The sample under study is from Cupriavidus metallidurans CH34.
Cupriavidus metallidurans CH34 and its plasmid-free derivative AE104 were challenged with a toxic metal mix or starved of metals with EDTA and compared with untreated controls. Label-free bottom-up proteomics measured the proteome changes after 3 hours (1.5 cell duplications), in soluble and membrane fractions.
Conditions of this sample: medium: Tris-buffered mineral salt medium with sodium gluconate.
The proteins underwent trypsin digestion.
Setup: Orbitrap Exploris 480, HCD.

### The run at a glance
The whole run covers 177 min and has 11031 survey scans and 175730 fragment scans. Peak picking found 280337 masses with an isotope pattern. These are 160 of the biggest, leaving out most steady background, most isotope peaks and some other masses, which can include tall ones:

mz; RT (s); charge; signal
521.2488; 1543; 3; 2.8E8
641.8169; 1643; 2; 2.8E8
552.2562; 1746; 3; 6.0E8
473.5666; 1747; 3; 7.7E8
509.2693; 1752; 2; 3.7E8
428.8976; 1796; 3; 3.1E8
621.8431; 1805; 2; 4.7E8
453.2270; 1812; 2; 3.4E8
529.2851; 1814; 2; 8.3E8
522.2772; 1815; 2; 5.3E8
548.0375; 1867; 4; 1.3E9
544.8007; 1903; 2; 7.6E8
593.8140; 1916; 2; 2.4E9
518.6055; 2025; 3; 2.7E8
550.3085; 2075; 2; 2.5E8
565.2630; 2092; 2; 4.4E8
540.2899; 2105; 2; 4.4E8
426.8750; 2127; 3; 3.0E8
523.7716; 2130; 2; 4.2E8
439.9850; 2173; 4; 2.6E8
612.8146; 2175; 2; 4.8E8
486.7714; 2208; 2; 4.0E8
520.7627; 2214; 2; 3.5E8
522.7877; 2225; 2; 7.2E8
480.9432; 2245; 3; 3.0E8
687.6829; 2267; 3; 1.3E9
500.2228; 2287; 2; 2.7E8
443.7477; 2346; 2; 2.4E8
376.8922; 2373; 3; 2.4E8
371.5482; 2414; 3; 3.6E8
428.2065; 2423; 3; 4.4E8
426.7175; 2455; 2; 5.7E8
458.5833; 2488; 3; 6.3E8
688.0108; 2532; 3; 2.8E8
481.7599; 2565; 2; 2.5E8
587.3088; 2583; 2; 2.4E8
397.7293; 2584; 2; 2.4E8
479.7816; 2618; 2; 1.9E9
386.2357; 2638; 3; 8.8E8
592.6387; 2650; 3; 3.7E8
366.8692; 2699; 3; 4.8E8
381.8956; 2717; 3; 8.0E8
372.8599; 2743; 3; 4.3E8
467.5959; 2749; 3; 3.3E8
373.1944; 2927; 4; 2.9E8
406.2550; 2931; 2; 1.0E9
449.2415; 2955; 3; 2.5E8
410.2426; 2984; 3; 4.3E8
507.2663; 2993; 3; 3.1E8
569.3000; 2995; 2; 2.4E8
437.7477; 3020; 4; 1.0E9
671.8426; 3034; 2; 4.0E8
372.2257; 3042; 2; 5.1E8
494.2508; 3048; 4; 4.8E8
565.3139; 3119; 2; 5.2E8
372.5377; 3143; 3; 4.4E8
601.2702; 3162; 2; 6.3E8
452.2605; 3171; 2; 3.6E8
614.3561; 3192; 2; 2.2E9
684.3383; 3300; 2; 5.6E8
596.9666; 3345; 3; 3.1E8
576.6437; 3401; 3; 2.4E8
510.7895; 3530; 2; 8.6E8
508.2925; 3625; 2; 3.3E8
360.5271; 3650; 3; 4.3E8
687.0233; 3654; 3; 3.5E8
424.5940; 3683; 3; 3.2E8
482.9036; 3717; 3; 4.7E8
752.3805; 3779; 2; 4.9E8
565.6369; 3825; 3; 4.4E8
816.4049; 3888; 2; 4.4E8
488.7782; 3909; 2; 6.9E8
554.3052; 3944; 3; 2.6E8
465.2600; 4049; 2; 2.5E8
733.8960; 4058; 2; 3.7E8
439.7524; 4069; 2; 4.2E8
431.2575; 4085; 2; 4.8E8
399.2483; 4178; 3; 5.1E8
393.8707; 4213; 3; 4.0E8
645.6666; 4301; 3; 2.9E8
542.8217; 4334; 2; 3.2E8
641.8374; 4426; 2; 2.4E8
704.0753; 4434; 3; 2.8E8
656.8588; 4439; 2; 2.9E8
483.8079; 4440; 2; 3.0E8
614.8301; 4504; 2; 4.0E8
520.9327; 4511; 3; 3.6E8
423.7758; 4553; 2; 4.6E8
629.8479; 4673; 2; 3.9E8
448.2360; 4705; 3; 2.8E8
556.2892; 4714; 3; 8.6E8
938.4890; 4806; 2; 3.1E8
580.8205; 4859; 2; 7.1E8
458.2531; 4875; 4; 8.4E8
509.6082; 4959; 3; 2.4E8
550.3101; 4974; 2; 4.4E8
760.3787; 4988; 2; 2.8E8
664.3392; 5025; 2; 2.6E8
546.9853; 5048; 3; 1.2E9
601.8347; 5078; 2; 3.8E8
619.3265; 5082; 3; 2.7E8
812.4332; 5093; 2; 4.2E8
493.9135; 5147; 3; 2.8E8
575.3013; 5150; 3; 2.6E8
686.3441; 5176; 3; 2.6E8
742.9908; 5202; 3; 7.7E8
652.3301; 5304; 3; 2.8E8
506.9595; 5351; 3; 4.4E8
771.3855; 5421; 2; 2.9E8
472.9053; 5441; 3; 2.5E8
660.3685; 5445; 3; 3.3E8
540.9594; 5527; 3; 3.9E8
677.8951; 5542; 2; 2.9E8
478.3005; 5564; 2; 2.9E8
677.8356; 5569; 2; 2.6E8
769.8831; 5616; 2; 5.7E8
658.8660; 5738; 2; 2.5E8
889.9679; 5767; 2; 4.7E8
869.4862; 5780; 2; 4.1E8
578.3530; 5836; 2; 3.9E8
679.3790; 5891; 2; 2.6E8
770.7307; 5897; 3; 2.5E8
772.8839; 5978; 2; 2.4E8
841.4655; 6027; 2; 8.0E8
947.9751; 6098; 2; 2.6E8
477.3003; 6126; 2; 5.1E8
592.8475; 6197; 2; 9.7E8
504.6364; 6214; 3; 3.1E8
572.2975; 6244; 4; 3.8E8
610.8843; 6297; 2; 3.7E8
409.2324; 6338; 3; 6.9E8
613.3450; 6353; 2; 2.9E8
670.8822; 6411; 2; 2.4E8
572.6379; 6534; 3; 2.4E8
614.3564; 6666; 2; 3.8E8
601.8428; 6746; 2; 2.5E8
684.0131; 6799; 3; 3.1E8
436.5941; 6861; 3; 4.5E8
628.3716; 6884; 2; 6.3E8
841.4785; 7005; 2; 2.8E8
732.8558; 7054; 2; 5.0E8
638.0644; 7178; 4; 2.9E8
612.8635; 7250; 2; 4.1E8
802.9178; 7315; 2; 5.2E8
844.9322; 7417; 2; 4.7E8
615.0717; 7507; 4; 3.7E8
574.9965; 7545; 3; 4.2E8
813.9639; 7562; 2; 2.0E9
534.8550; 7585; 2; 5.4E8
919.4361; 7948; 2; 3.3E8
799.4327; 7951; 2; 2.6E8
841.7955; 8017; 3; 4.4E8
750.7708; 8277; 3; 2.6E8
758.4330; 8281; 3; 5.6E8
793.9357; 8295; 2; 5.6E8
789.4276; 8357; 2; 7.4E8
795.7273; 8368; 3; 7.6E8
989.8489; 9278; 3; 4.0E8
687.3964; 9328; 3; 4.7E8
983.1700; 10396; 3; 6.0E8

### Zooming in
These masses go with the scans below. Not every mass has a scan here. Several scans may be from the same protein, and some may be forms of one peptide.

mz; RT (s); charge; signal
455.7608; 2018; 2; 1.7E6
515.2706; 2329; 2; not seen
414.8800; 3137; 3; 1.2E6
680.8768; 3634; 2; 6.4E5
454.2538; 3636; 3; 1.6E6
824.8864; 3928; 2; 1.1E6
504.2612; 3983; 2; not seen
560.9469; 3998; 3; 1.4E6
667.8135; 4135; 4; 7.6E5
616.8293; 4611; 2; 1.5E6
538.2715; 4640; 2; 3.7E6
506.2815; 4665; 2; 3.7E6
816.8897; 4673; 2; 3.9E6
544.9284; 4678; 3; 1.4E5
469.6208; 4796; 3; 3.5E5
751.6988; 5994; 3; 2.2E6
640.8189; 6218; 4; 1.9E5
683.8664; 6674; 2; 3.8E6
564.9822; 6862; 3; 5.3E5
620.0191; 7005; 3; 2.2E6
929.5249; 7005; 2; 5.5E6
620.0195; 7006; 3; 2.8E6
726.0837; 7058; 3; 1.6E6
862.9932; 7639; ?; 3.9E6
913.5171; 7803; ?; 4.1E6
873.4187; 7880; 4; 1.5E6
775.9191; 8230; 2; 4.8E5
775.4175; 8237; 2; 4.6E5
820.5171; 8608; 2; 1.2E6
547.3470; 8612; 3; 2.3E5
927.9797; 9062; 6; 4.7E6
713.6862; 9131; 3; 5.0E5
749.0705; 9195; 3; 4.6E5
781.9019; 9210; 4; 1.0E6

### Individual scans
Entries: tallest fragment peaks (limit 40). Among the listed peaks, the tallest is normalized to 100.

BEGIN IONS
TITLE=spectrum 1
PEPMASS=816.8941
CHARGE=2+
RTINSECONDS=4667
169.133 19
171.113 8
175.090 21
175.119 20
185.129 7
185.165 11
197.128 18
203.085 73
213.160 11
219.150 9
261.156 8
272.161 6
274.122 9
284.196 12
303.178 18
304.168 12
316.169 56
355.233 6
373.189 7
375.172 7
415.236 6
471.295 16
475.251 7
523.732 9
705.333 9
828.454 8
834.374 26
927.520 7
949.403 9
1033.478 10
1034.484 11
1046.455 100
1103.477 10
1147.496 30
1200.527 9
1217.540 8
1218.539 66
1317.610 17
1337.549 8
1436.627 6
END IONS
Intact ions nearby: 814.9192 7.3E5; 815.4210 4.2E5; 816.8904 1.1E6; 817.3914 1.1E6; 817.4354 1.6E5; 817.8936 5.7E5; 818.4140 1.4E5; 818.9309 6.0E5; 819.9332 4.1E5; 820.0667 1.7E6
First choice: MALVATPDEC(+57.02)LEGAR
Reliability: very likely, 90%
Runners-up: none
Protein: Probable succinyldiaminopimelate aminotransferase protein (dapC, Q1LNG9)
Peak assignments: {"175.119": "y(1) +R", "303.178": "y(3) +GA", "705.333": "y(6) +C(+57.02)LE", "834.374": "y(7) +E", "949.403": "y(8) +D", "1046.455": "y(9) +P", "523.732": "y(9)++", "1147.496": "y(10) +T", "1218.539": "y(11) +A", "1317.610": "y(12) +V", "203.085": "b(2) +MA", "316.169": "b(3) +L", "415.236": "b(4) +V", "1200.527": "y(11)-H2O", "175.090": "a(2)", "171.113": "int(VA)", "185.129": "int(AL)", "185.165": "int(LV-CO)", "213.160": "int(LV)", "272.161": "int(VAT)", "274.122": "int(C(+57.02)L)", "284.196": "int(ALV)", "355.233": "int(ALVA)"}

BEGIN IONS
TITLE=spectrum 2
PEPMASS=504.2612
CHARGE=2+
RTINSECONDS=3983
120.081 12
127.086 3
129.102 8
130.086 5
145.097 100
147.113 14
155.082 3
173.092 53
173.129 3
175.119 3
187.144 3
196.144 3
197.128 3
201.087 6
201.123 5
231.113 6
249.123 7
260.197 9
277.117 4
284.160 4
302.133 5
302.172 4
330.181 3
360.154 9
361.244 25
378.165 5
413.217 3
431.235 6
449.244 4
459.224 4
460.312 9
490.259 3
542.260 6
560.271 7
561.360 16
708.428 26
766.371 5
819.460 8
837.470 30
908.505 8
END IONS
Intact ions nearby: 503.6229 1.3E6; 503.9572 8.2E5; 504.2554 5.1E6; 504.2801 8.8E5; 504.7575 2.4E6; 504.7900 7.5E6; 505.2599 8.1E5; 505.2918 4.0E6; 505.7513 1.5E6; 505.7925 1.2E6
First choice: QLFELSDR
Reliability: very likely, 90%
Runners-up: none
Protein: Probable succinyldiaminopimelate aminotransferase protein (dapC, Q1LNG9)
Peak assignments: {"175.119": "y(1) +R", "490.259": "y(4) +LSD", "766.371": "y(6) +FE", "360.154": "y(3)-NH3", "431.235": "y(7)-H2O++", "120.081": "immonium F"}

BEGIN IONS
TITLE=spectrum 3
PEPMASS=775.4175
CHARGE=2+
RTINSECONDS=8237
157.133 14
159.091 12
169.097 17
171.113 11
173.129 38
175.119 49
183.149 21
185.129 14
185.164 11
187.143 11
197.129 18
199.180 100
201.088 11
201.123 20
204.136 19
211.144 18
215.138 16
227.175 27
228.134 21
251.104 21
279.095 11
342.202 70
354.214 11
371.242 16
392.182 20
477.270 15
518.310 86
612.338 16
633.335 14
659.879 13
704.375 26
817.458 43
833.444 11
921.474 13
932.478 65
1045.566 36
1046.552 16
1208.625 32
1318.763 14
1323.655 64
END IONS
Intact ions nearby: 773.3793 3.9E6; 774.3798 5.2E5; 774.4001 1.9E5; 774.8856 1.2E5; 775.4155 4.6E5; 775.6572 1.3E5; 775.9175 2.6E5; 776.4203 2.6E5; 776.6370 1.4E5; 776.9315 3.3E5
First choice: LIDYIDIADFPVR
Reliability: near certain, 99%
Runners-up: none
Protein: DUF2891 domain-containing protein (Rmet_3160, Q1LIJ4)
Peak assignments: {"175.119": "y(1) +R", "371.242": "y(3) +PV", "518.310": "y(4) +F", "633.335": "y(5) +D", "704.375": "y(6) +A", "817.458": "y(7) +I", "932.478": "y(8) +D", "1045.566": "y(9) +I", "1208.625": "y(10) +Y", "1323.655": "y(11) +D", "227.175": "b(2) +LI", "342.202": "b(3) +D", "354.214": "y(3)-NH3", "199.180": "a(2)", "157.133": "int(IA-CO)", "185.129": "int(IA)", "197.129": "int(PV)", "251.104": "int(DY-CO)", "279.095": "int(DY)", "392.182": "int(IDY)"}

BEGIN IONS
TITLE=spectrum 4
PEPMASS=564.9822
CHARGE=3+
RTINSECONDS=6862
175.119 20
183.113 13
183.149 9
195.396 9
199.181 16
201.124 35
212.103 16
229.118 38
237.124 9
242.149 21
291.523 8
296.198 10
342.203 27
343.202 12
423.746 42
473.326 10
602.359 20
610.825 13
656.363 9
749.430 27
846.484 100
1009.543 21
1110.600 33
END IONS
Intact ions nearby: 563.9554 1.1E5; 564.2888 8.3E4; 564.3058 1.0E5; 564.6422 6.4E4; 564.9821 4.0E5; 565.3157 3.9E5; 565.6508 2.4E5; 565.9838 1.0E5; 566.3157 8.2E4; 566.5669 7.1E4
First choice: LDLLQTYPFEK(+57.02)LR
Reliability: likely, 70%
Runners-up: none
Protein: Probable succinyldiaminopimelate aminotransferase protein (dapC, Q1LNG9), if the peptide is right
Peak assignments: {"175.119": "y(1) +R", "473.326": "y(3) +K(+57.02)L", "602.359": "y(4) +E", "749.430": "y(5) +F", "846.484": "y(6) +P", "423.746": "y(6)++", "1009.543": "y(7) +Y", "1110.600": "y(8) +T", "229.118": "b(2) +LD", "342.203": "b(3) +L", "610.825": "y(9)-H2O++", "201.124": "a(2)", "242.149": "int(LQ)"}

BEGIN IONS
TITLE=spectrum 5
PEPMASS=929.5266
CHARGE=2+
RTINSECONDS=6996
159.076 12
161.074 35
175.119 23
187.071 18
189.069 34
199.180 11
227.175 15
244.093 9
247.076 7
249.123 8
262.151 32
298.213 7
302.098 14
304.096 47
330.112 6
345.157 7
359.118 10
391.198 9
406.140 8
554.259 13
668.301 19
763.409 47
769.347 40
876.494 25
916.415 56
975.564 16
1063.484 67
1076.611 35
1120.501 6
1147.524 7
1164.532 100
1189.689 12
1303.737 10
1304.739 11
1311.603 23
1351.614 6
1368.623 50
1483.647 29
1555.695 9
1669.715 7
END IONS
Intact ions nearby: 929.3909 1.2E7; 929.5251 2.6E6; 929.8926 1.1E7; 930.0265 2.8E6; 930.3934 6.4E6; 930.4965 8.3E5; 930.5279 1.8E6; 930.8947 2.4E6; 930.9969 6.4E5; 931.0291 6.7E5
First choice: LLAEQNLTVLPGSYLAR
Reliability: near certain, 99%
Runners-up: none
Protein: Probable succinyldiaminopimelate aminotransferase protein (dapC, Q1LNG9)
Peak assignments: {"175.119": "y(1) +R", "763.409": "y(7)", "876.494": "y(8) +L", "975.564": "y(9) +V", "1076.611": "y(10) +T", "1189.689": "y(11) +L", "1303.737": "y(12) +N", "227.175": "b(2) +LL", "298.213": "b(3) +A", "199.180": "a(2)", "1304.739": "y(12) 13C"}
Looks chimeric with: GMDADGFTFFTNYESR/2 at m/z 929.39, with b(2) 189.069, y(2) 262.151, b(3) 304.096, y(4) 554.259, y(5) 668.301, y(6) 769.347, y(7) 916.415, y(8) 1063.484, y(9) 1164.532, y(10) 1311.603, y(11) 1368.623, y(12) 1483.647, y(14) 1669.715

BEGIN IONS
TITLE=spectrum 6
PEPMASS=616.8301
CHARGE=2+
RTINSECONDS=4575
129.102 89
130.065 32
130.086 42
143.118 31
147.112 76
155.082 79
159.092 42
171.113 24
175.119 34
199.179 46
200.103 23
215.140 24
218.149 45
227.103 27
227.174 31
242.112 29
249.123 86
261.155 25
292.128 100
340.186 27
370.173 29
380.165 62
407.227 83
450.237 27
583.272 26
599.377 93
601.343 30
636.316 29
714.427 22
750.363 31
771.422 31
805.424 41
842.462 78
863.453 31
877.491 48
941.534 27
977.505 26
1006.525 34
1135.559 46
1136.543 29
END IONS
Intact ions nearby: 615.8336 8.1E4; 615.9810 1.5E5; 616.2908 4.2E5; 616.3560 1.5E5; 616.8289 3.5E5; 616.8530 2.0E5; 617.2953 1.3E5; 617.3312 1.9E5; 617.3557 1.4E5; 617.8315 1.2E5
First choice: SGFVAGDPEILK
Reliability: very likely, 90%
Runners-up: none
Protein: Probable succinyldiaminopimelate aminotransferase protein (dapC, Q1LNG9)
Peak assignments: {"147.112": "y(1) +K", "599.377": "y(5)", "771.422": "y(7) +GD", "842.462": "y(8) +A", "941.534": "y(9) +V", "292.128": "b(3) +SGF", "129.102": "y(1)-H2O", "130.086": "y(1)-NH3", "340.186": "int(PEI)"}
Looks chimeric with: ILEYLAVQQR/2 at m/z 616.85, with y(1) 175.119, b(2) 227.174, y(5) 601.343, y(6) 714.427, y(7) 877.491, y(8) 1006.525

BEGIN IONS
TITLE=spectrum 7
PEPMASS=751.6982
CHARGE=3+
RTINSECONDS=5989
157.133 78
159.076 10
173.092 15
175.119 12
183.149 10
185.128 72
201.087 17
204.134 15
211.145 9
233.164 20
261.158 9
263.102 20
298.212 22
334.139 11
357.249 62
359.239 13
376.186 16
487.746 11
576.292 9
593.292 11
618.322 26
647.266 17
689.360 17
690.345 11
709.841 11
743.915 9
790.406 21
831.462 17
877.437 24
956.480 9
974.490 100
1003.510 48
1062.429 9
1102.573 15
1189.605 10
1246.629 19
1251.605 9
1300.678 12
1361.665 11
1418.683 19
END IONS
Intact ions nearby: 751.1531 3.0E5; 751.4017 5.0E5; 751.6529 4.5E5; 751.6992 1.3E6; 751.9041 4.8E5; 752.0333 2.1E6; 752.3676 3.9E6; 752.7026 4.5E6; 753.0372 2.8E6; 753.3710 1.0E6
First choice: EAMTASLGGLANYPSTAGSDALR
Reliability: very likely, 90%
Runners-up: none
Protein: Probable succinyldiaminopimelate aminotransferase protein (dapC, Q1LNG9)
Peak assignments: {"175.119": "y(1) +R", "359.239": "y(3) +AL", "618.322": "y(6) +GSD", "689.360": "y(7) +A", "790.406": "y(8) +T", "877.437": "y(9) +S", "974.490": "y(10) +P", "487.746": "y(10)++", "1251.605": "y(12) +NY", "201.087": "b(2) +EA", "956.480": "y(10)-H2O", "1418.683": "y(14)-NH3", "709.841": "y(14)-NH3++", "173.092": "a(2)"}

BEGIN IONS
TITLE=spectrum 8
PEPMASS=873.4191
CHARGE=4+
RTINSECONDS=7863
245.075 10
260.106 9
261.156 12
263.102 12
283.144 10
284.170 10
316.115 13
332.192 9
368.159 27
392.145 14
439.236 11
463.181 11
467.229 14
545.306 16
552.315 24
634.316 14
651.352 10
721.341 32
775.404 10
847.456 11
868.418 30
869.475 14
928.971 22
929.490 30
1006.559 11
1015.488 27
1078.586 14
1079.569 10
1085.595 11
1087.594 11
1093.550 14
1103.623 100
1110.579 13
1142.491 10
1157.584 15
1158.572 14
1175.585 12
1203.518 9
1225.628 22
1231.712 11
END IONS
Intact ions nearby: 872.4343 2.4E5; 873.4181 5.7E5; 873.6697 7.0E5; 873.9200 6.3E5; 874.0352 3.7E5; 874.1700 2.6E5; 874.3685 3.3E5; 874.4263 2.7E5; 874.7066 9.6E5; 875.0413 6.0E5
First choice: YGFVIASDEC(+57.02)YSEIYFDEAKPPLGALEAAHK
Reliability: very likely, 90%
Runners-up: none
Protein: Probable succinyldiaminopimelate aminotransferase protein (dapC, Q1LNG9)
Peak assignments: {"284.170": "y(2) +HK", "1006.559": "y(10)", "1103.623": "y(11) +P", "552.315": "y(11)++", "1231.712": "y(12) +K", "847.456": "y(16)++", "928.971": "y(17)++ +Y", "1093.550": "y(20)++ +SEI", "368.159": "b(3) +YGF", "467.229": "b(4) +V", "651.352": "b(6) +IA", "1142.491": "b(10)", "1085.595": "y(11)-H2O", "439.236": "a(4)", "245.075": "int(DE)", "263.102": "int(FD)", "316.115": "int(DEA)", "392.145": "int(FDE)", "463.181": "int(FDEA)"}

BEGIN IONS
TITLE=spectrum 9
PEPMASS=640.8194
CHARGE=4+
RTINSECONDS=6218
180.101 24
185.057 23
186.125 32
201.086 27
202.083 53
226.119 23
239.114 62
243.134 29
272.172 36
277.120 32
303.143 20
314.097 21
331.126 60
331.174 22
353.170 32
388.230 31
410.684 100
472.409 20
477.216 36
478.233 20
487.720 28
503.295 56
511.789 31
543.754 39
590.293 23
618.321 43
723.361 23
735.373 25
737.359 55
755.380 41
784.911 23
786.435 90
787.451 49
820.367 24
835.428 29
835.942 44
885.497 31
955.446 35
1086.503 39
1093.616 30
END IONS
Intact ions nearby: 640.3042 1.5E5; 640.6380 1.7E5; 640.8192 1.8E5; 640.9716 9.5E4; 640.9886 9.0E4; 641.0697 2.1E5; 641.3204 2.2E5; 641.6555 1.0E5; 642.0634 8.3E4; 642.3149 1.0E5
First choice: THTHLDDATAEQFAHVALENIAR
Reliability: very likely, 90%
Runners-up: none
Protein: DUF2891 domain-containing protein (Rmet_3160, Q1LIJ4)
Peak assignments: {"786.435": "y(7)", "511.789": "y(9)++ +HV", "1093.616": "y(10) +A", "784.911": "y(14)++", "835.428": "y(15)++ +T", "239.114": "b(2) +TH", "477.216": "b(4) +TH", "590.293": "b(5) +L", "353.170": "b(6)++ +D", "820.367": "b(7) +D", "410.684": "b(7)++", "487.720": "b(9)-H2O++"}

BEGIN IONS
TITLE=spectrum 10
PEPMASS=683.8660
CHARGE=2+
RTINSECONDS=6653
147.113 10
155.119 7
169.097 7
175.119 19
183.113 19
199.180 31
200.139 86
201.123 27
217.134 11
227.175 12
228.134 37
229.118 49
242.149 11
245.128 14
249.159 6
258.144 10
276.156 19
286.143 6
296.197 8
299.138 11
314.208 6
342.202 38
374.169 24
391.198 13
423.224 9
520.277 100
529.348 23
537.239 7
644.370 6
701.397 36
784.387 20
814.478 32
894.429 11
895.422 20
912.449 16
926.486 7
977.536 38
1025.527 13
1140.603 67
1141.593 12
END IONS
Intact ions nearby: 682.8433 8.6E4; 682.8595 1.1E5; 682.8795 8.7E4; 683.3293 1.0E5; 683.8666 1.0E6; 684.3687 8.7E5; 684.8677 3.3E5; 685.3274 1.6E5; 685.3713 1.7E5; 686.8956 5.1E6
First choice: LDLLQTYPFEK
Reliability: near certain, 99%
Runners-up: none
Protein: Probable succinyldiaminopimelate aminotransferase protein (dapC, Q1LNG9)
Peak assignments: {"147.113": "y(1) +K", "276.156": "y(2) +E", "423.224": "y(3) +F", "520.277": "y(4) +P", "784.387": "y(6) +TY", "912.449": "y(7) +Q", "1025.527": "y(8) +L", "229.118": "b(2) +LD", "342.202": "b(3) +L", "258.144": "y(2)-H2O", "894.429": "y(7)-H2O", "895.422": "y(7)-NH3", "926.486": "b(8)-H2O", "201.123": "a(2)", "314.208": "a(3)", "374.169": "int(PFE)"}

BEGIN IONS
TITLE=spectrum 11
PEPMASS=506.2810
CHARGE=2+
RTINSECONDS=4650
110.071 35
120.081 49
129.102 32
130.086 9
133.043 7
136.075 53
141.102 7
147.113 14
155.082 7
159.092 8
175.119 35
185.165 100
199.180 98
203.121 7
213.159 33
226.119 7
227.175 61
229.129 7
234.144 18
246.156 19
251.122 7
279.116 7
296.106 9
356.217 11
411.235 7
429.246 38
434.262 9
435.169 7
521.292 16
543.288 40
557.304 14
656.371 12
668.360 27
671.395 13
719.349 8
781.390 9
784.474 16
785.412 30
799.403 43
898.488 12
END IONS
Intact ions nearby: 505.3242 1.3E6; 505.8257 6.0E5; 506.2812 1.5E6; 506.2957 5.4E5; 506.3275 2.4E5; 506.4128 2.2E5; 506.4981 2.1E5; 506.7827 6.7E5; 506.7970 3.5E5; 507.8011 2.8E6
First choice: LVMFSSLSK
Reliability: near certain, 99%
Runners-up: none
Protein: Probable succinyldiaminopimelate aminotransferase protein (dapC, Q1LNG9)
Peak assignments: {"147.113": "y(1) +K", "234.144": "y(2) +S", "434.262": "y(4) +SL", "521.292": "y(5) +S", "668.360": "y(6) +F", "799.403": "y(7) +M", "213.159": "b(2) +LV", "129.102": "y(1)-H2O", "130.086": "y(1)-NH3", "781.390": "y(7)-H2O", "185.165": "a(2)", "120.081": "immonium F"}
Looks chimeric with: IIEIPGVDR/2 at m/z 506.30, with y(1) 175.119, b(2) 227.175, b(3) 356.217, y(5) 543.288, y(6) 656.371, y(7) 785.412

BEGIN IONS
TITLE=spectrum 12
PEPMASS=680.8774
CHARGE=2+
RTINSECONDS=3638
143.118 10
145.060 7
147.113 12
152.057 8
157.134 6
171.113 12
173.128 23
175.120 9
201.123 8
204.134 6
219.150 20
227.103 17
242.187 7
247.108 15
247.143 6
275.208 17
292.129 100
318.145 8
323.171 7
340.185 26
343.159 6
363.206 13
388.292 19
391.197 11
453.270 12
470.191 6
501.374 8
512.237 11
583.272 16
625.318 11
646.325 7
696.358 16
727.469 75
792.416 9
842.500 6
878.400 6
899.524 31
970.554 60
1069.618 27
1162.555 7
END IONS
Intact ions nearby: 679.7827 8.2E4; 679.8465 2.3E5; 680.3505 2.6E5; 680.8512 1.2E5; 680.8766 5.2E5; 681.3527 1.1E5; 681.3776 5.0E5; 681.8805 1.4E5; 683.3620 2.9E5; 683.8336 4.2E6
Compared with scan 6, this peptide measures about 128.09 Da heavier. Shared peaks include that scan's b(3) and y(1). Moved by the same mass: that scan's y(5) to 727.469 (y(6) here), y(7) to 899.524 (y(8) here), y(8) to 970.554 (y(9) here), y(9) to 1069.618 (y(10) here).
First choice: SGFVAGDPEILKK
Reliability: near certain, 99%
Runners-up: none
Protein: Probable succinyldiaminopimelate aminotransferase protein (dapC, Q1LNG9)
Peak assignments: {"147.113": "y(1) +K", "275.208": "y(2) +K", "388.292": "y(3) +L", "501.374": "y(4) +I", "727.469": "y(6) +PE", "842.500": "y(7) +D", "899.524": "y(8) +G", "970.554": "y(9) +A", "1069.618": "y(10) +V", "145.060": "b(2) +SG", "292.129": "b(3) +F", "391.197": "b(4) +V", "143.118": "int(VA-CO)", "171.113": "int(VA)", "219.150": "int(FV-CO)", "227.103": "int(PE)", "242.187": "int(LK)", "247.143": "int(FV)", "340.185": "int(PEI)", "343.159": "int(VAGD)", "453.270": "int(PEIL)"}

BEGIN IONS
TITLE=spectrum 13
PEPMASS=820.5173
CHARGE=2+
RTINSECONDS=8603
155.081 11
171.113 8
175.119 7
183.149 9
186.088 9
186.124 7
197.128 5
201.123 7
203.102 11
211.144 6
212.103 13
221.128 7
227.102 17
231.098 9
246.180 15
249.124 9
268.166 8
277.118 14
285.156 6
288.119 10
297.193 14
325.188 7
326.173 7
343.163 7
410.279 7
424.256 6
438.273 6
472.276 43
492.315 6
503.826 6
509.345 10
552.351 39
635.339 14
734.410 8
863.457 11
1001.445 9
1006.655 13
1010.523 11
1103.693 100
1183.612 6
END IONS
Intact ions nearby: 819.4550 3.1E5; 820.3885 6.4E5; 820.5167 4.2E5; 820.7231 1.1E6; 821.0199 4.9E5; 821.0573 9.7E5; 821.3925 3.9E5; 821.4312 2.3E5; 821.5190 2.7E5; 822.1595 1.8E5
First choice: VLGPGLPPVLQPLAIR
Reliability: very likely, 90%
Runners-up: none
Protein: DUF2891 domain-containing protein (Rmet_3160, Q1LIJ4)
Peak assignments: {"175.119": "y(1) +R", "503.826": "y(9)++", "1103.693": "y(10) +P", "552.351": "y(10)++", "424.256": "b(5)", "212.103": "int(GPG)", "268.166": "int(LGP)", "325.188": "int(LGPG)", "438.273": "int(PVLQ)"}
Looks chimeric with: TEGVADDELAFEATFEVYPEVK/3 at m/z 820.39, with b(2) 231.098, y(2) 246.180, b(3) 288.119, y(4) 472.276, y(5) 635.339, y(6) 734.410, y(7) 863.457, b(10) 1001.445, y(8) 1010.523

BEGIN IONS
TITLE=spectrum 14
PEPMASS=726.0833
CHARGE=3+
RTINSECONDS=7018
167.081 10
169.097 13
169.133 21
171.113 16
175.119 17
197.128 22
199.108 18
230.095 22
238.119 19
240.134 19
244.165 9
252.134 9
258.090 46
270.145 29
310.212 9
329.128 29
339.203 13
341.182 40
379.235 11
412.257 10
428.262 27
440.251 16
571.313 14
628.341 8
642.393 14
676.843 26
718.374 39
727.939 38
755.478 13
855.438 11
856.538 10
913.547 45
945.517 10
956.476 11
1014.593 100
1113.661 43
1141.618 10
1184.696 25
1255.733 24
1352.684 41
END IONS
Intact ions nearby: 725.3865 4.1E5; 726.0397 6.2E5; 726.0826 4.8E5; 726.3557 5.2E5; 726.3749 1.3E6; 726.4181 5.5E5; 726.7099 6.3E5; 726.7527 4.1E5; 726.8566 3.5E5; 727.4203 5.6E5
First choice: ALVADVKPAAVPPISFGIGEPK
Reliability: toss-up, 45%
Runners-up: PLDAAAHQTLVKTASEVIRR (long shot, 15%)
The evidence is split between these peptides.
Protein: Probable succinyldiaminopimelate aminotransferase protein (dapC, Q1LNG9), if the peptide is right
Peak assignments (top candidate): {"244.165": "y(2) +PK", "1141.618": "y(11)", "571.313": "y(11)++"}

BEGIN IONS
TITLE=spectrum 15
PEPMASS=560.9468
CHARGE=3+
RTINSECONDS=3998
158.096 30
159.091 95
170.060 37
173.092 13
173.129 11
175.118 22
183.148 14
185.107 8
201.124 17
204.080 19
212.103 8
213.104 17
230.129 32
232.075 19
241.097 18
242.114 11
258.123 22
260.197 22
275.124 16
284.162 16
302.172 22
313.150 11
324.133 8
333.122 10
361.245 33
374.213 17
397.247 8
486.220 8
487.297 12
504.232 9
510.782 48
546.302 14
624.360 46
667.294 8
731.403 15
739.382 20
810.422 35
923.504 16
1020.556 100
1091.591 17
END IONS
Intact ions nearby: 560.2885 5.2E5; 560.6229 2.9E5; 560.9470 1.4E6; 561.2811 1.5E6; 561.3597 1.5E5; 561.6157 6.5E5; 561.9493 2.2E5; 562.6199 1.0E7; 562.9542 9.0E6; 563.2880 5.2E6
First choice: WATAC(+57.02)APLADHLAQR
Reliability: near certain, 99%
Runners-up: none
Protein: DUF2891 domain-containing protein (Rmet_3160, Q1LIJ4)
Peak assignments: {"175.118": "y(1) +R", "374.213": "y(3) +AQ", "487.297": "y(4) +L", "624.360": "y(5) +H", "739.382": "y(6) +D", "810.422": "y(7) +A", "923.504": "y(8) +L", "1020.556": "y(9) +P", "510.782": "y(9)++", "1091.591": "y(10) +A", "546.302": "y(10)++", "258.123": "b(2) +WA", "230.129": "a(2)", "173.092": "int(AT)", "204.080": "int(AC(+57.02)-CO)", "232.075": "int(AC(+57.02))", "333.122": "int(TAC(+57.02))", "159.091": "immonium W"}

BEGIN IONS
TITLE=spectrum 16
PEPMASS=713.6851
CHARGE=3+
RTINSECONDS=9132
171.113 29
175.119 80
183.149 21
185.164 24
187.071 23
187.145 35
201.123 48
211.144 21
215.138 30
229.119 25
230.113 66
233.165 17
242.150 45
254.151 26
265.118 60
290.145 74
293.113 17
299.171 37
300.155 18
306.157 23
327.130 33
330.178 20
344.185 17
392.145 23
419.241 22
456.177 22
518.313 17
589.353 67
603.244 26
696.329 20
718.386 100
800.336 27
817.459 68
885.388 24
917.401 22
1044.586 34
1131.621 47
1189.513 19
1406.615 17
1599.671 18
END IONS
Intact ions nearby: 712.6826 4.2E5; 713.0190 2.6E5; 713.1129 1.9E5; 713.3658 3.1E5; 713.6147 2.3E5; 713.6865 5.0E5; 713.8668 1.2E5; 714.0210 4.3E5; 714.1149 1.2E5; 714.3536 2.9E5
First choice: YEPGGDEFLSGGLVEAVLMR
Reliability: near certain, 99%
Runners-up: none
Protein: DUF2891 domain-containing protein (Rmet_3160, Q1LIJ4)
Peak assignments: {"175.119": "y(1) +R", "306.157": "y(2) +M", "419.241": "y(3) +L", "518.313": "y(4) +V", "589.353": "y(5) +A", "718.386": "y(6) +E", "817.459": "y(7) +V", "1044.586": "y(10) +GGL", "1131.621": "y(11) +S", "293.113": "b(2) +YE", "265.118": "a(2)", "300.155": "int(VEA)", "327.130": "int(PGGD)", "392.145": "int(DEF)", "603.244": "int(PGGDEF)"}

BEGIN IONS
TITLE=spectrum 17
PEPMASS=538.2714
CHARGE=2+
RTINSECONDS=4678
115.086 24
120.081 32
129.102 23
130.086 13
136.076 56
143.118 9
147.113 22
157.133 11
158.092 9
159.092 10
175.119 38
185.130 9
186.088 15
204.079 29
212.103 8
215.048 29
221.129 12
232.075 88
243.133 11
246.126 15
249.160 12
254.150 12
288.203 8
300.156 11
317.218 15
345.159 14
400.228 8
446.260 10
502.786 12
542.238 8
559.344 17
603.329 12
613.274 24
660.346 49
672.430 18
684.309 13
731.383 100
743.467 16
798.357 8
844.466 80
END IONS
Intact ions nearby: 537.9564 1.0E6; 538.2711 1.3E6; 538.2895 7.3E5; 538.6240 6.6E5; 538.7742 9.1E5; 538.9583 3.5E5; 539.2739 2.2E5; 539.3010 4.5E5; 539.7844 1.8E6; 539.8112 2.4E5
First choice: AC(+57.02)IAGWLER
Reliability: near certain, 99%
Runners-up: none
Protein: Probable succinyldiaminopimelate aminotransferase protein (dapC, Q1LNG9)
Peak assignments: {"175.119": "y(1) +R", "603.329": "y(4) +WLE", "660.346": "y(5) +G", "731.383": "y(6) +A", "844.466": "y(7) +I", "232.075": "b(2) +AC(+57.02)", "345.159": "b(3) +I", "158.092": "y(1)-NH3", "204.079": "a(2)", "157.133": "int(IA-CO)", "185.130": "int(IA)", "243.133": "int(LE)", "159.092": "immonium W"}
Looks chimeric with: M(+15.99)HGSLAANAALLEGIK/3 at m/z 537.96, with y(1) 147.113, y(3) 317.218, y(4) 446.260, b(5) 542.238, y(5) 559.344, b(6) 613.274, y(6) 672.430, b(7) 684.309, y(7) 743.467, b(8) 798.357

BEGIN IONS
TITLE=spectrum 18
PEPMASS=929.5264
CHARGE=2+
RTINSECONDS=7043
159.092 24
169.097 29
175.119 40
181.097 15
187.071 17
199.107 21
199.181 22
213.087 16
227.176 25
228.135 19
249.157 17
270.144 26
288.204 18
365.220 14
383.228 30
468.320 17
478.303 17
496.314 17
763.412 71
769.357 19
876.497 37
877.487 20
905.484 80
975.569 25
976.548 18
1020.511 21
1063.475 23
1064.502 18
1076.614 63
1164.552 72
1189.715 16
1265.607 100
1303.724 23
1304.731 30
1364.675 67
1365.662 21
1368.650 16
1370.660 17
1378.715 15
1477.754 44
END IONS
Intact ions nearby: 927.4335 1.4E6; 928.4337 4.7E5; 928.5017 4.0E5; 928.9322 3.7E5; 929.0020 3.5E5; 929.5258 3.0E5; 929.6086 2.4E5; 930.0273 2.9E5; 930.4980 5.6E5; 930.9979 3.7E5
The same precursor as scan 5. Shared peaks include scan 5's b(2), y(1), y(7), y(8), y(9) and y(10).
First choice: LLAEQNLTVLPGSYLAR
Reliability: near certain, 99%
Runners-up: none
Protein: Probable succinyldiaminopimelate aminotransferase protein (dapC, Q1LNG9)
Peak assignments: {"175.119": "y(1) +R", "763.412": "y(7)", "876.497": "y(8) +L", "975.569": "y(9) +V", "1076.614": "y(10) +T", "227.176": "b(2) +LL", "199.181": "a(2)"}

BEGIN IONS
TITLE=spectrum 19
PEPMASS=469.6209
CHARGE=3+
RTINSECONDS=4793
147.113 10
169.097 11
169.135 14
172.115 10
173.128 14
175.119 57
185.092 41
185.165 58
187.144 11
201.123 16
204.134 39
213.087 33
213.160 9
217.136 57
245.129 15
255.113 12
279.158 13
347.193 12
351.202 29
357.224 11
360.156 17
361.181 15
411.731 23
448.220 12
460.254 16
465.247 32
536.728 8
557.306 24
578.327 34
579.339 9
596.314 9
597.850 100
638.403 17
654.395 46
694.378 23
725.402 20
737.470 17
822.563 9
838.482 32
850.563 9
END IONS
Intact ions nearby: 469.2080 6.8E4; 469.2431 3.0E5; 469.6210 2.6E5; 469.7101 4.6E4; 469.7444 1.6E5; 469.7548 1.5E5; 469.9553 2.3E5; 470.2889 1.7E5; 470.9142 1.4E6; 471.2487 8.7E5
First choice: VLSLRPALPVADR
Reliability: near certain, 99%
Runners-up: none
Protein: DUF2891 domain-containing protein (Rmet_3160, Q1LIJ4)
Peak assignments: {"175.119": "y(1) +R", "361.181": "y(3) +AD", "460.254": "y(4) +V", "557.306": "y(5) +P", "279.158": "y(5)++", "838.482": "y(8) +PAL", "597.850": "y(11)++ +SLR", "654.395": "y(12)++ +L", "213.160": "b(2) +VL", "737.470": "b(7)", "850.563": "b(8) +L", "185.165": "a(2)", "822.563": "a(8)", "169.097": "int(PA)", "173.128": "int(LS-CO)", "201.123": "int(LS)", "357.224": "int(SLR)"}

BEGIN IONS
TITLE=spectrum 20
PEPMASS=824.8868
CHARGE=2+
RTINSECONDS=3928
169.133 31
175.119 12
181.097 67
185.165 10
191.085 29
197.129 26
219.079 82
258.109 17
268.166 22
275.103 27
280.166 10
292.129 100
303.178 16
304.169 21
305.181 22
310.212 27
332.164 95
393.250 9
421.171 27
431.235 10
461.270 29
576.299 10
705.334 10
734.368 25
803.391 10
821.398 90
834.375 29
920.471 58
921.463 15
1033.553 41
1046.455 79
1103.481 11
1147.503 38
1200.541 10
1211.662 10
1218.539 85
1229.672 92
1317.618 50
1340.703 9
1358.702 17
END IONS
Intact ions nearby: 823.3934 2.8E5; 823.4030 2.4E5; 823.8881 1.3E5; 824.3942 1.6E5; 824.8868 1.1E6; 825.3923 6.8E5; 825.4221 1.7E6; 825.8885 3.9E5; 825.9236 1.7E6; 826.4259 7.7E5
Against scan 1, this peptide measures about 15.99 Da heavier. The peaks in common include scan 1's y(1), y(3), y(6), y(7), y(9), y(10), y(11) and y(12). Shifted by that mass: that scan's b(3) to 332.164.
First choice: M(+15.99)ALVATPDEC(+57.02)LEGAR
Reliability: near certain, 99%
Runners-up: none
Protein: Probable succinyldiaminopimelate aminotransferase protein (dapC, Q1LNG9)
Peak assignments: {"175.119": "y(1) +R", "303.178": "y(3) +GA", "705.334": "y(6) +C(+57.02)LE", "834.375": "y(7) +E", "1046.455": "y(9) +PD", "1147.503": "y(10) +T", "1218.539": "y(11) +A", "1317.618": "y(12) +V", "219.079": "b(2) +M(+15.99)A", "332.164": "b(3) +L", "431.235": "b(4) +V", "268.166": "b(3)-CH4SO", "191.085": "a(2)", "304.169": "a(3)", "258.109": "int(EGA)"}

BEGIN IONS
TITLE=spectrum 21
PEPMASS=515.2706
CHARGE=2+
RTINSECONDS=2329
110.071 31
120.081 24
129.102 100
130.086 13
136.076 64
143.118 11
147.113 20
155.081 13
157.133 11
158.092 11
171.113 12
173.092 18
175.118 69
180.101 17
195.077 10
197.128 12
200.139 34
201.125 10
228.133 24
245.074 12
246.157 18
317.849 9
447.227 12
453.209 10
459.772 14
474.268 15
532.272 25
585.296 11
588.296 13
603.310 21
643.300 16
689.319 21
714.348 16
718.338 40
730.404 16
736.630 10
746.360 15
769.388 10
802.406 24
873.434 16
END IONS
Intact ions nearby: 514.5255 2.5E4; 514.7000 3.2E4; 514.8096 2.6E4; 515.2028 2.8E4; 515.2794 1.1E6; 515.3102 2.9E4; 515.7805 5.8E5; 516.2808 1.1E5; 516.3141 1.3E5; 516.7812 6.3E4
First choice: NLVNDDLAR
Reliability: likely, 65%
Runners-up: none
Protein: 2-hydroxymuconic semialdehyde hydrolase (HMSH)-alpha/beta hydrolase superfamily (Belongs to CMGI-2) (Rmet_1306, Q1LNT5), if the peptide is right
Peak assignments: {"175.118": "y(1) +R", "246.157": "y(2) +A", "474.268": "y(4) +DL", "802.406": "y(7) +VND", "228.133": "b(2) +NL", "158.092": "y(1)-NH3", "200.139": "a(2)"}

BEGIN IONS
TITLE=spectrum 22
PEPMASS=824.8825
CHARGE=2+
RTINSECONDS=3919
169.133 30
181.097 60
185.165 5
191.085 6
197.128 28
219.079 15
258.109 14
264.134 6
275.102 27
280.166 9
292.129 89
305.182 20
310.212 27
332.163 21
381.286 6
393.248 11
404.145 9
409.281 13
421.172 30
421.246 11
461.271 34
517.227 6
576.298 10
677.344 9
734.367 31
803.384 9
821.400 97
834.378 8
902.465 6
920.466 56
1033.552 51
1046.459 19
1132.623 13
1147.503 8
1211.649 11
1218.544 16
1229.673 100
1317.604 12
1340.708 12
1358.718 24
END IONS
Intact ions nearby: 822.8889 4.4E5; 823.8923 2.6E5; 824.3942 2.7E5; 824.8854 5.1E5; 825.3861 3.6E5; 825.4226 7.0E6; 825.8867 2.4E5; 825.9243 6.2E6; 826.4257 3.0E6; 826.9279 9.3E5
The same precursor as scan 20 and at about the same time. The peaks in common include that scan's b(2), b(3), y(7), y(9), y(10), y(11) and y(12).
First choice: M(+15.99)ALVATPDEC(+57.02)LEGAR
Reliability: very likely, 90%
Runners-up: none
Protein: Probable succinyldiaminopimelate aminotransferase protein (dapC, Q1LNG9)
Peak assignments: {"834.378": "y(7)", "1046.459": "y(9) +PD", "1147.503": "y(10) +T", "1218.544": "y(11) +A", "1317.604": "y(12) +V", "219.079": "b(2) +M(+15.99)A", "332.163": "b(3) +L", "191.085": "a(2)"}

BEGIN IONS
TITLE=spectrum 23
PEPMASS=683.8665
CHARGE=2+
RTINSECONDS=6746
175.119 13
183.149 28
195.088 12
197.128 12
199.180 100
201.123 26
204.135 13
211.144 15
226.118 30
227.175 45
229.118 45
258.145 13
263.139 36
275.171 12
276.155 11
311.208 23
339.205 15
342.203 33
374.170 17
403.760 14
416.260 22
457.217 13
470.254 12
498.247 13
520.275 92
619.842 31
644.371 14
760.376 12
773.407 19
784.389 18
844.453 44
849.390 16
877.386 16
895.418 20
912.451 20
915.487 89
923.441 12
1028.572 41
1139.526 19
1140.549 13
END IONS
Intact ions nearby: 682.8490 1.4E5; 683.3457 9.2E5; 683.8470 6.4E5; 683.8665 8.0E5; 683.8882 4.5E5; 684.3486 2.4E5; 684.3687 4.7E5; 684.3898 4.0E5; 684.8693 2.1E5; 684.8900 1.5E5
The same precursor as scan 10, but 2 min later. Shared peaks include that scan's b(2), b(3), y(2), y(4), y(6) and y(7).
First choice: LDLLQTYPFEK
Reliability: near certain, 99%
Runners-up: none
Protein: Probable succinyldiaminopimelate aminotransferase protein (dapC, Q1LNG9)
Peak assignments: {"276.155": "y(2) +EK", "520.275": "y(4) +PF", "784.389": "y(6) +TY", "912.451": "y(7) +Q", "229.118": "b(2) +LD", "342.203": "b(3) +L", "258.145": "y(2)-H2O", "895.418": "y(7)-NH3", "201.123": "a(2)", "374.170": "int(PFE)"}

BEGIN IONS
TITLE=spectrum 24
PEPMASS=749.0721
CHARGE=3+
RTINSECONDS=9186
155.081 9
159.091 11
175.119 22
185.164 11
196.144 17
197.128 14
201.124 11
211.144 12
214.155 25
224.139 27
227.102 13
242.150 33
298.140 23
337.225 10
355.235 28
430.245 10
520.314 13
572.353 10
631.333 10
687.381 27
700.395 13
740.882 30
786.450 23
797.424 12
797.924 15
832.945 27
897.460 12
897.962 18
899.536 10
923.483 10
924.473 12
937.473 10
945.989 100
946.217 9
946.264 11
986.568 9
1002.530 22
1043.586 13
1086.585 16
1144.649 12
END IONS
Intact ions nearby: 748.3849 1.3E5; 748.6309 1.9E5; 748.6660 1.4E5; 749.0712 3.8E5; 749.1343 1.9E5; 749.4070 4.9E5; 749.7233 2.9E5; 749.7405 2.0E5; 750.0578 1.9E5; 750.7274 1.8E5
First choice: QLLPEAIAAELAYFERPASR
Reliability: very likely, 90%
Runners-up: none
Protein: DUF2891 domain-containing protein (Rmet_3160, Q1LIJ4)
Peak assignments: {"175.119": "y(1) +R", "430.245": "y(4) +PAS", "740.882": "y(13)++", "797.424": "y(14)++ +I", "832.945": "y(15)++ +A", "897.460": "y(16)++ +E", "945.989": "y(17)++ +P", "1002.530": "y(18)++ +L", "242.150": "b(2) +QL", "355.235": "b(3) +L", "937.473": "y(17)-NH3++", "224.139": "b(2)-H2O", "337.225": "b(3)-H2O", "214.155": "a(2)", "211.144": "int(LP)", "227.102": "int(PE)", "298.140": "int(PEA)", "797.924": "y(14)++ 13C", "897.962": "y(16)++ 13C"}

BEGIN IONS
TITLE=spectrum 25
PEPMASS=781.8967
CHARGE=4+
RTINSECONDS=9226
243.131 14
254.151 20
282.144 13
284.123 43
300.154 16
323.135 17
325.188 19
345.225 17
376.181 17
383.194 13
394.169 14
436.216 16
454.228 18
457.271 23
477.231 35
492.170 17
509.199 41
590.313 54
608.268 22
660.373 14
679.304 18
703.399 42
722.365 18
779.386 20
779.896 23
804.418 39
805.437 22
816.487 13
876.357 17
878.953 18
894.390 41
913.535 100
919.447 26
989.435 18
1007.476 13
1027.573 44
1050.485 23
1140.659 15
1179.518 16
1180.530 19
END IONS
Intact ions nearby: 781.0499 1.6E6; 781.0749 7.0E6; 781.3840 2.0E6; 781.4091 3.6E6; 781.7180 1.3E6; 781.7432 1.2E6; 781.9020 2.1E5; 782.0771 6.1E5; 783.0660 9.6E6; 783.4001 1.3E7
First choice: no reliable match

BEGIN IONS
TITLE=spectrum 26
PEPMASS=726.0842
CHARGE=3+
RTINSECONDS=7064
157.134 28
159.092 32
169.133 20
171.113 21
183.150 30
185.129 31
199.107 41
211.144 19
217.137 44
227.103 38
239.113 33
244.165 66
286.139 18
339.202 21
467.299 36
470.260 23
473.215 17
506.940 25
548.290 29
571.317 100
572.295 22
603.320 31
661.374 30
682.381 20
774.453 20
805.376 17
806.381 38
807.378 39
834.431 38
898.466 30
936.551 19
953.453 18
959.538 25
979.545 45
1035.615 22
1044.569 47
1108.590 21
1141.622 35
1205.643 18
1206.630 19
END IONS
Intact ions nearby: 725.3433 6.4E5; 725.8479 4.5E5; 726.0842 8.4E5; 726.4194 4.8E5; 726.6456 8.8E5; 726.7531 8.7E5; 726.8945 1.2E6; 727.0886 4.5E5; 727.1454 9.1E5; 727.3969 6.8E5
First choice: ALVADVKPAAVPPISFGIGEPK
Reliability: very likely, 90%
Runners-up: none
Protein: Probable succinyldiaminopimelate aminotransferase protein (dapC, Q1LNG9)
Peak assignments: {"244.165": "y(2) +PK", "834.431": "y(8)", "1044.569": "y(10) +PI", "1141.622": "y(11) +P", "571.317": "y(11)++", "185.129": "b(2) +AL", "470.260": "b(5) +VAD", "936.551": "b(10)", "1035.615": "b(11) +V", "157.134": "a(2)", "286.139": "int(VAD)", "339.202": "int(PAAV)"}

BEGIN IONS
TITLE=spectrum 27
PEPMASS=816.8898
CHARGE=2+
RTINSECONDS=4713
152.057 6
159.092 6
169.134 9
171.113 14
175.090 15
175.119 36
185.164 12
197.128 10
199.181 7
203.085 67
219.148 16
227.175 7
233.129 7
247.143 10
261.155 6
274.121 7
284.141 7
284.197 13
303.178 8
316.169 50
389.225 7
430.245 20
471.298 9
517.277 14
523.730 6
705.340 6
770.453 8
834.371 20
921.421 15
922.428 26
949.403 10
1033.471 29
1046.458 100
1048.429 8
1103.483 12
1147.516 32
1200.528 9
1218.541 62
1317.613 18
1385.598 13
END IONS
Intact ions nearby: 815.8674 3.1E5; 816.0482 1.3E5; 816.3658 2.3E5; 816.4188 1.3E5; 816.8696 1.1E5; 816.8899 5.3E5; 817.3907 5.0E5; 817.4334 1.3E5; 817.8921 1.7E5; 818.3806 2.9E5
Same precursor as scan 1. Recurring here: scan 1's y(6), y(7), y(8), y(9), y(9)++, y(10), y(11) and y(12).
First choice: MALVATPDEC(+57.02)LEGAR
Reliability: near certain, 99%
Runners-up: none
Protein: Probable succinyldiaminopimelate aminotransferase protein (dapC, Q1LNG9)
Peak assignments: {"175.119": "y(1) +R", "303.178": "y(3) +GA", "705.340": "y(6) +C(+57.02)LE", "834.371": "y(7) +E", "949.403": "y(8) +D", "1046.458": "y(9) +P", "523.730": "y(9)++", "1147.516": "y(10) +T", "1218.541": "y(11) +A", "1317.613": "y(12) +V", "203.085": "b(2) +MA", "316.169": "b(3) +L", "1200.528": "y(11)-H2O", "175.090": "a(2)", "171.113": "int(VA)", "274.121": "int(C(+57.02)L)", "284.197": "int(ALV)"}

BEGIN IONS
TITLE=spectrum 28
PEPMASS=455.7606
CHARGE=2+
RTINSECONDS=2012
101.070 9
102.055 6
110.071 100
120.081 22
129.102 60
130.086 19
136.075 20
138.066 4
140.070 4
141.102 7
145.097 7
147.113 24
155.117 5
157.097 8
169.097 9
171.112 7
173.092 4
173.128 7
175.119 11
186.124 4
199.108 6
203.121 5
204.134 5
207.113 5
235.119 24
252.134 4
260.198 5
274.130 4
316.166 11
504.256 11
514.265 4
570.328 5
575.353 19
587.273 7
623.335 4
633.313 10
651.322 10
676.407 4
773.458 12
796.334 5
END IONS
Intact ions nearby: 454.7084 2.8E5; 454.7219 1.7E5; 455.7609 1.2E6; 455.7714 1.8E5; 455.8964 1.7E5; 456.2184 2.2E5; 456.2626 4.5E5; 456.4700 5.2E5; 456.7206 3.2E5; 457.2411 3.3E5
First choice: HPTPAFIK
Reliability: near certain, 99%
Runners-up: none
Protein: Probable succinyldiaminopimelate aminotransferase protein (dapC, Q1LNG9)
Peak assignments: {"147.113": "y(1) +K", "260.198": "y(2) +I", "575.353": "y(5) +PAF", "676.407": "y(6) +T", "773.458": "y(7) +P", "235.119": "b(2) +HP", "504.256": "b(5) +TPA", "651.322": "b(6) +F", "129.102": "y(1)-H2O", "130.086": "y(1)-NH3", "633.313": "b(6)-H2O", "141.102": "int(PA-CO)", "169.097": "int(PA)", "171.112": "int(PT-CO)", "199.108": "int(PT)", "316.166": "int(PAF)", "514.265": "int(PTPAF)", "110.071": "immonium H", "120.081": "immonium F"}

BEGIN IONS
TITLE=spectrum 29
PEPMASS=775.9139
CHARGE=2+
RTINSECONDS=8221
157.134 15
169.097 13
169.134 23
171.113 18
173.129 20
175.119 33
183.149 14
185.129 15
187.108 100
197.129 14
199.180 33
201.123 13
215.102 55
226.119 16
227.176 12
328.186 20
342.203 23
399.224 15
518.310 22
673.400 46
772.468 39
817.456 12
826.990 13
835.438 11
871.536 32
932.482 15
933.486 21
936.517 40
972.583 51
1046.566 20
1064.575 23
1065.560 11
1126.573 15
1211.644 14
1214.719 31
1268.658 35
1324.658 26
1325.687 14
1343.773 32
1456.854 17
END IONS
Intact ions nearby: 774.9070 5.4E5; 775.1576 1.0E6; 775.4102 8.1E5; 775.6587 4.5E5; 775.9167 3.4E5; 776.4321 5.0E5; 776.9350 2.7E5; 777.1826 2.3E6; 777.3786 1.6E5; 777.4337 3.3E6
First choice: LIDYIDIADFPVR selected as M+1
Reliability: likely, 75%
Runners-up: none
Protein: DUF2891 domain-containing protein (Rmet_3160, Q1LIJ4), if the peptide is right
Peak assignments: {"175.119": "y(1) +R", "518.310": "y(4) +FPV", "817.456": "y(7) +IAD", "932.482": "y(8) +D", "227.176": "b(2) +LI", "342.203": "b(3) +D", "199.180": "a(2)", "933.486": "y(8) 13C"}

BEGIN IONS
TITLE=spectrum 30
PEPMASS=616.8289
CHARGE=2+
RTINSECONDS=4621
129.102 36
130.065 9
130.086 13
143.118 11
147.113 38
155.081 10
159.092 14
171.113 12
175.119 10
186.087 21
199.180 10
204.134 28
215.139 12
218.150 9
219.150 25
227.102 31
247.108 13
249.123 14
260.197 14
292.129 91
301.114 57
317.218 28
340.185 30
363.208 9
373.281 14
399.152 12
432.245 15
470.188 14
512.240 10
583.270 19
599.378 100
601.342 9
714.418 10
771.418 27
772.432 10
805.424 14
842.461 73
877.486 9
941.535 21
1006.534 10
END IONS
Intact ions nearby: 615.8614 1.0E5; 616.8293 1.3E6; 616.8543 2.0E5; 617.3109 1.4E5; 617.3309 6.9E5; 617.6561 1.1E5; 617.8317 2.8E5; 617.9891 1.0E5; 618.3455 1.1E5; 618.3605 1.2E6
Same precursor as scan 6. Shared peaks include that scan's b(3), y(1), y(5), y(7), y(8) and y(9).
First choice: SGFVAGDPEILK
Reliability: near certain, 99%
Runners-up: none
Protein: Probable succinyldiaminopimelate aminotransferase protein (dapC, Q1LNG9)
Peak assignments: {"147.113": "y(1) +K", "260.197": "y(2) +L", "373.281": "y(3) +I", "599.378": "y(5) +PE", "771.418": "y(7) +GD", "842.461": "y(8) +A", "941.535": "y(9) +V", "292.129": "b(3) +SGF", "129.102": "y(1)-H2O", "130.086": "y(1)-NH3", "143.118": "int(VA-CO)", "171.113": "int(VA)", "227.102": "int(PE)", "340.185": "int(PEI)", "399.152": "int(GDPE)"}

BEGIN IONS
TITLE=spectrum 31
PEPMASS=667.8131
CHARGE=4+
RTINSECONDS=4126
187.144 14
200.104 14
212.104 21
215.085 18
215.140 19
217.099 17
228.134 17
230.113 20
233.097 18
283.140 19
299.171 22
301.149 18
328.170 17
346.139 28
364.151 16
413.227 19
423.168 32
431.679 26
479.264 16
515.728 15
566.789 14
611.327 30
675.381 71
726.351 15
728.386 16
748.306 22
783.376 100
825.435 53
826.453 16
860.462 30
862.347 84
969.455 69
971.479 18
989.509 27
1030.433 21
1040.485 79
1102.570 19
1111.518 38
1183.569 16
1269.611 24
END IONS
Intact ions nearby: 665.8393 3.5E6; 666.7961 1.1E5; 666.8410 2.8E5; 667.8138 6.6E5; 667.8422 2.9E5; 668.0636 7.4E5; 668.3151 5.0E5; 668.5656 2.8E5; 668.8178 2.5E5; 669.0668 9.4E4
First choice: TYHGAAM(+15.99)NPAVQAASAAAWGDEAHVR
Reliability: very likely, 90%
Runners-up: none
Protein: Probable succinyldiaminopimelate aminotransferase protein (dapC, Q1LNG9)
Peak assignments: {"611.327": "y(5)", "726.351": "y(6) +D", "783.376": "y(7) +G", "969.455": "y(8) +W", "1040.485": "y(9) +A", "1111.518": "y(10) +A", "1269.611": "y(12) +SA", "748.306": "b(7)", "862.347": "b(8) +N", "431.679": "b(8)++", "1030.433": "b(10) +PA", "515.728": "b(10)++", "423.168": "b(8)-NH3++", "200.104": "int(QA)", "212.104": "int(NP)", "228.134": "int(VQ)", "230.113": "int(AAS)", "283.140": "int(NPA)", "299.171": "int(AVQ)", "301.149": "int(AASA)"}
Looks chimeric with: MTLEGQPVANFK/2 at m/z 667.84, with b(2) 233.097, y(4) 479.264, y(6) 675.381, y(8) 860.462, y(9) 989.509

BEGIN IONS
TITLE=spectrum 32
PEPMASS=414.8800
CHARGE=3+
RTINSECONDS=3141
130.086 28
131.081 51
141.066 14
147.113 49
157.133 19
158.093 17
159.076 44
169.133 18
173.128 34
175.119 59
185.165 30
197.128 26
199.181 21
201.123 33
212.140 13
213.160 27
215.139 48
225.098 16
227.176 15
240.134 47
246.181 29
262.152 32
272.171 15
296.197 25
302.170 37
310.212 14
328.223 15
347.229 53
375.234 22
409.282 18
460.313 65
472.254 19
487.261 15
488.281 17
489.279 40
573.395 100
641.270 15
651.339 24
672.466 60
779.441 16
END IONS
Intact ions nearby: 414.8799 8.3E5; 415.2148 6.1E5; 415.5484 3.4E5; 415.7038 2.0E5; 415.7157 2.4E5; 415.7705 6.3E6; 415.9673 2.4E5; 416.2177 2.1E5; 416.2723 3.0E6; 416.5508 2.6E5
First choice: MSHLDGLNLSR
Reliability: near certain, 99%
Runners-up: none
Protein: DUF2891 domain-containing protein (Rmet_3160, Q1LIJ4)
Peak assignments: {"175.119": "y(1) +R", "262.152": "y(2) +S", "375.234": "y(3) +L", "489.279": "y(4) +N", "641.270": "b(6)", "158.093": "y(1)-NH3", "472.254": "y(4)-NH3"}
Looks chimeric with: GTVLITVK/2 at m/z 415.77, with y(1) 147.113, b(2) 159.076, y(2) 246.181, y(3) 347.229, y(4) 460.313, y(5) 573.395, y(6) 672.466

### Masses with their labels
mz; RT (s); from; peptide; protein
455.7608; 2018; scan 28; HPTPAFIK; dapC
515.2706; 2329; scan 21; NLVNDDLAR (uncertain); 2-hydroxymuconic semialdehyde hydrolase (HMSH)-alpha/beta hydrolase superfamily (Belongs to CMGI-2) (Q1LNT5), if the peptide is right
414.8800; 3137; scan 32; MSHLDGLNLSR; DUF2891 domain-containing protein (Q1LIJ4)
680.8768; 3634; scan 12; SGFVAGDPEILKK; dapC
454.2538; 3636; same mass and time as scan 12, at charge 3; SGFVAGDPEILKK; dapC
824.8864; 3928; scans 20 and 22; M(+15.99)ALVATPDEC(+57.02)LEGAR; dapC
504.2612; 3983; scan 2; QLFELSDR; dapC
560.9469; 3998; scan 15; WATAC(+57.02)APLADHLAQR; DUF2891 domain-containing protein (Q1LIJ4)
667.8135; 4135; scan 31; TYHGAAM(+15.99)NPAVQAASAAAWGDEAHVR; dapC
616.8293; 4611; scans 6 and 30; SGFVAGDPEILK; dapC
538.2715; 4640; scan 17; AC(+57.02)IAGWLER; dapC
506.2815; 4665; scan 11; LVMFSSLSK; dapC
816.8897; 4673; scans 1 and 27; MALVATPDEC(+57.02)LEGAR; dapC
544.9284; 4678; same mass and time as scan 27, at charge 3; MALVATPDEC(+57.02)LEGAR; dapC
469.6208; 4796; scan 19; VLSLRPALPVADR; DUF2891 domain-containing protein (Q1LIJ4)
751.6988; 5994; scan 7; EAMTASLGGLANYPSTAGSDALR; dapC
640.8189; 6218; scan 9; THTHLDDATAEQFAHVALENIAR; DUF2891 domain-containing protein (Q1LIJ4)
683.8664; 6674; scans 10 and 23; LDLLQTYPFEK; dapC
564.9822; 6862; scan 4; LDLLQTYPFEK(+57.02)LR (uncertain); dapC, if the peptide is right
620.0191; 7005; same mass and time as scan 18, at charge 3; LLAEQNLTVLPGSYLAR; dapC
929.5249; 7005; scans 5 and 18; LLAEQNLTVLPGSYLAR; dapC
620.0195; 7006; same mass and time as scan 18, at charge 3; LLAEQNLTVLPGSYLAR; dapC
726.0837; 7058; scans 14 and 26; ALVADVKPAAVPPISFGIGEPK; dapC
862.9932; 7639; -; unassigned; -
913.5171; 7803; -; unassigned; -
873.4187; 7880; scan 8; YGFVIASDEC(+57.02)YSEIYFDEAKPPLGALEAAHK; dapC
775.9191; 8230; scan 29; LIDYIDIADFPVR selected as M+1 (uncertain); DUF2891 domain-containing protein (Q1LIJ4), if the peptide is right
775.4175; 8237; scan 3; LIDYIDIADFPVR; DUF2891 domain-containing protein (Q1LIJ4)
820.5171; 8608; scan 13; VLGPGLPPVLQPLAIR; DUF2891 domain-containing protein (Q1LIJ4)
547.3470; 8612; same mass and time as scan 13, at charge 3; VLGPGLPPVLQPLAIR; DUF2891 domain-containing protein (Q1LIJ4)
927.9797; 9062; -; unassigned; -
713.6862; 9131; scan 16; YEPGGDEFLSGGLVEAVLMR; DUF2891 domain-containing protein (Q1LIJ4)
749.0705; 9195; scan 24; QLLPEAIAAELAYFERPASR; DUF2891 domain-containing protein (Q1LIJ4)
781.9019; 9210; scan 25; unassigned; -

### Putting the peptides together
- Scans 1, 2, 5, 6, 7, 8, 10, 11, 12, 17, 18, 20, 22, 23, 26, 27, 28, 30 and 31: 13 peptides of Probable succinyldiaminopimelate aminotransferase protein (dapC, Q1LNG9). These scans cover residues 16-26, 29-90, 200-238, 246-254, 263-275, 281-306, 356-372 and 386-400 of its 410 residues. Scans 4 and 14 may belong here too.
- Scans 3, 9, 13, 15, 16, 19, 24 and 32: 8 peptides of DUF2891 domain-containing protein (Rmet_3160, Q1LIJ4). These scans cover residues 2-24, 69-81, 89-108, 139-166, 214-233, 272-282 and 288-303 of its 341 residues. Scan 29 may belong here too.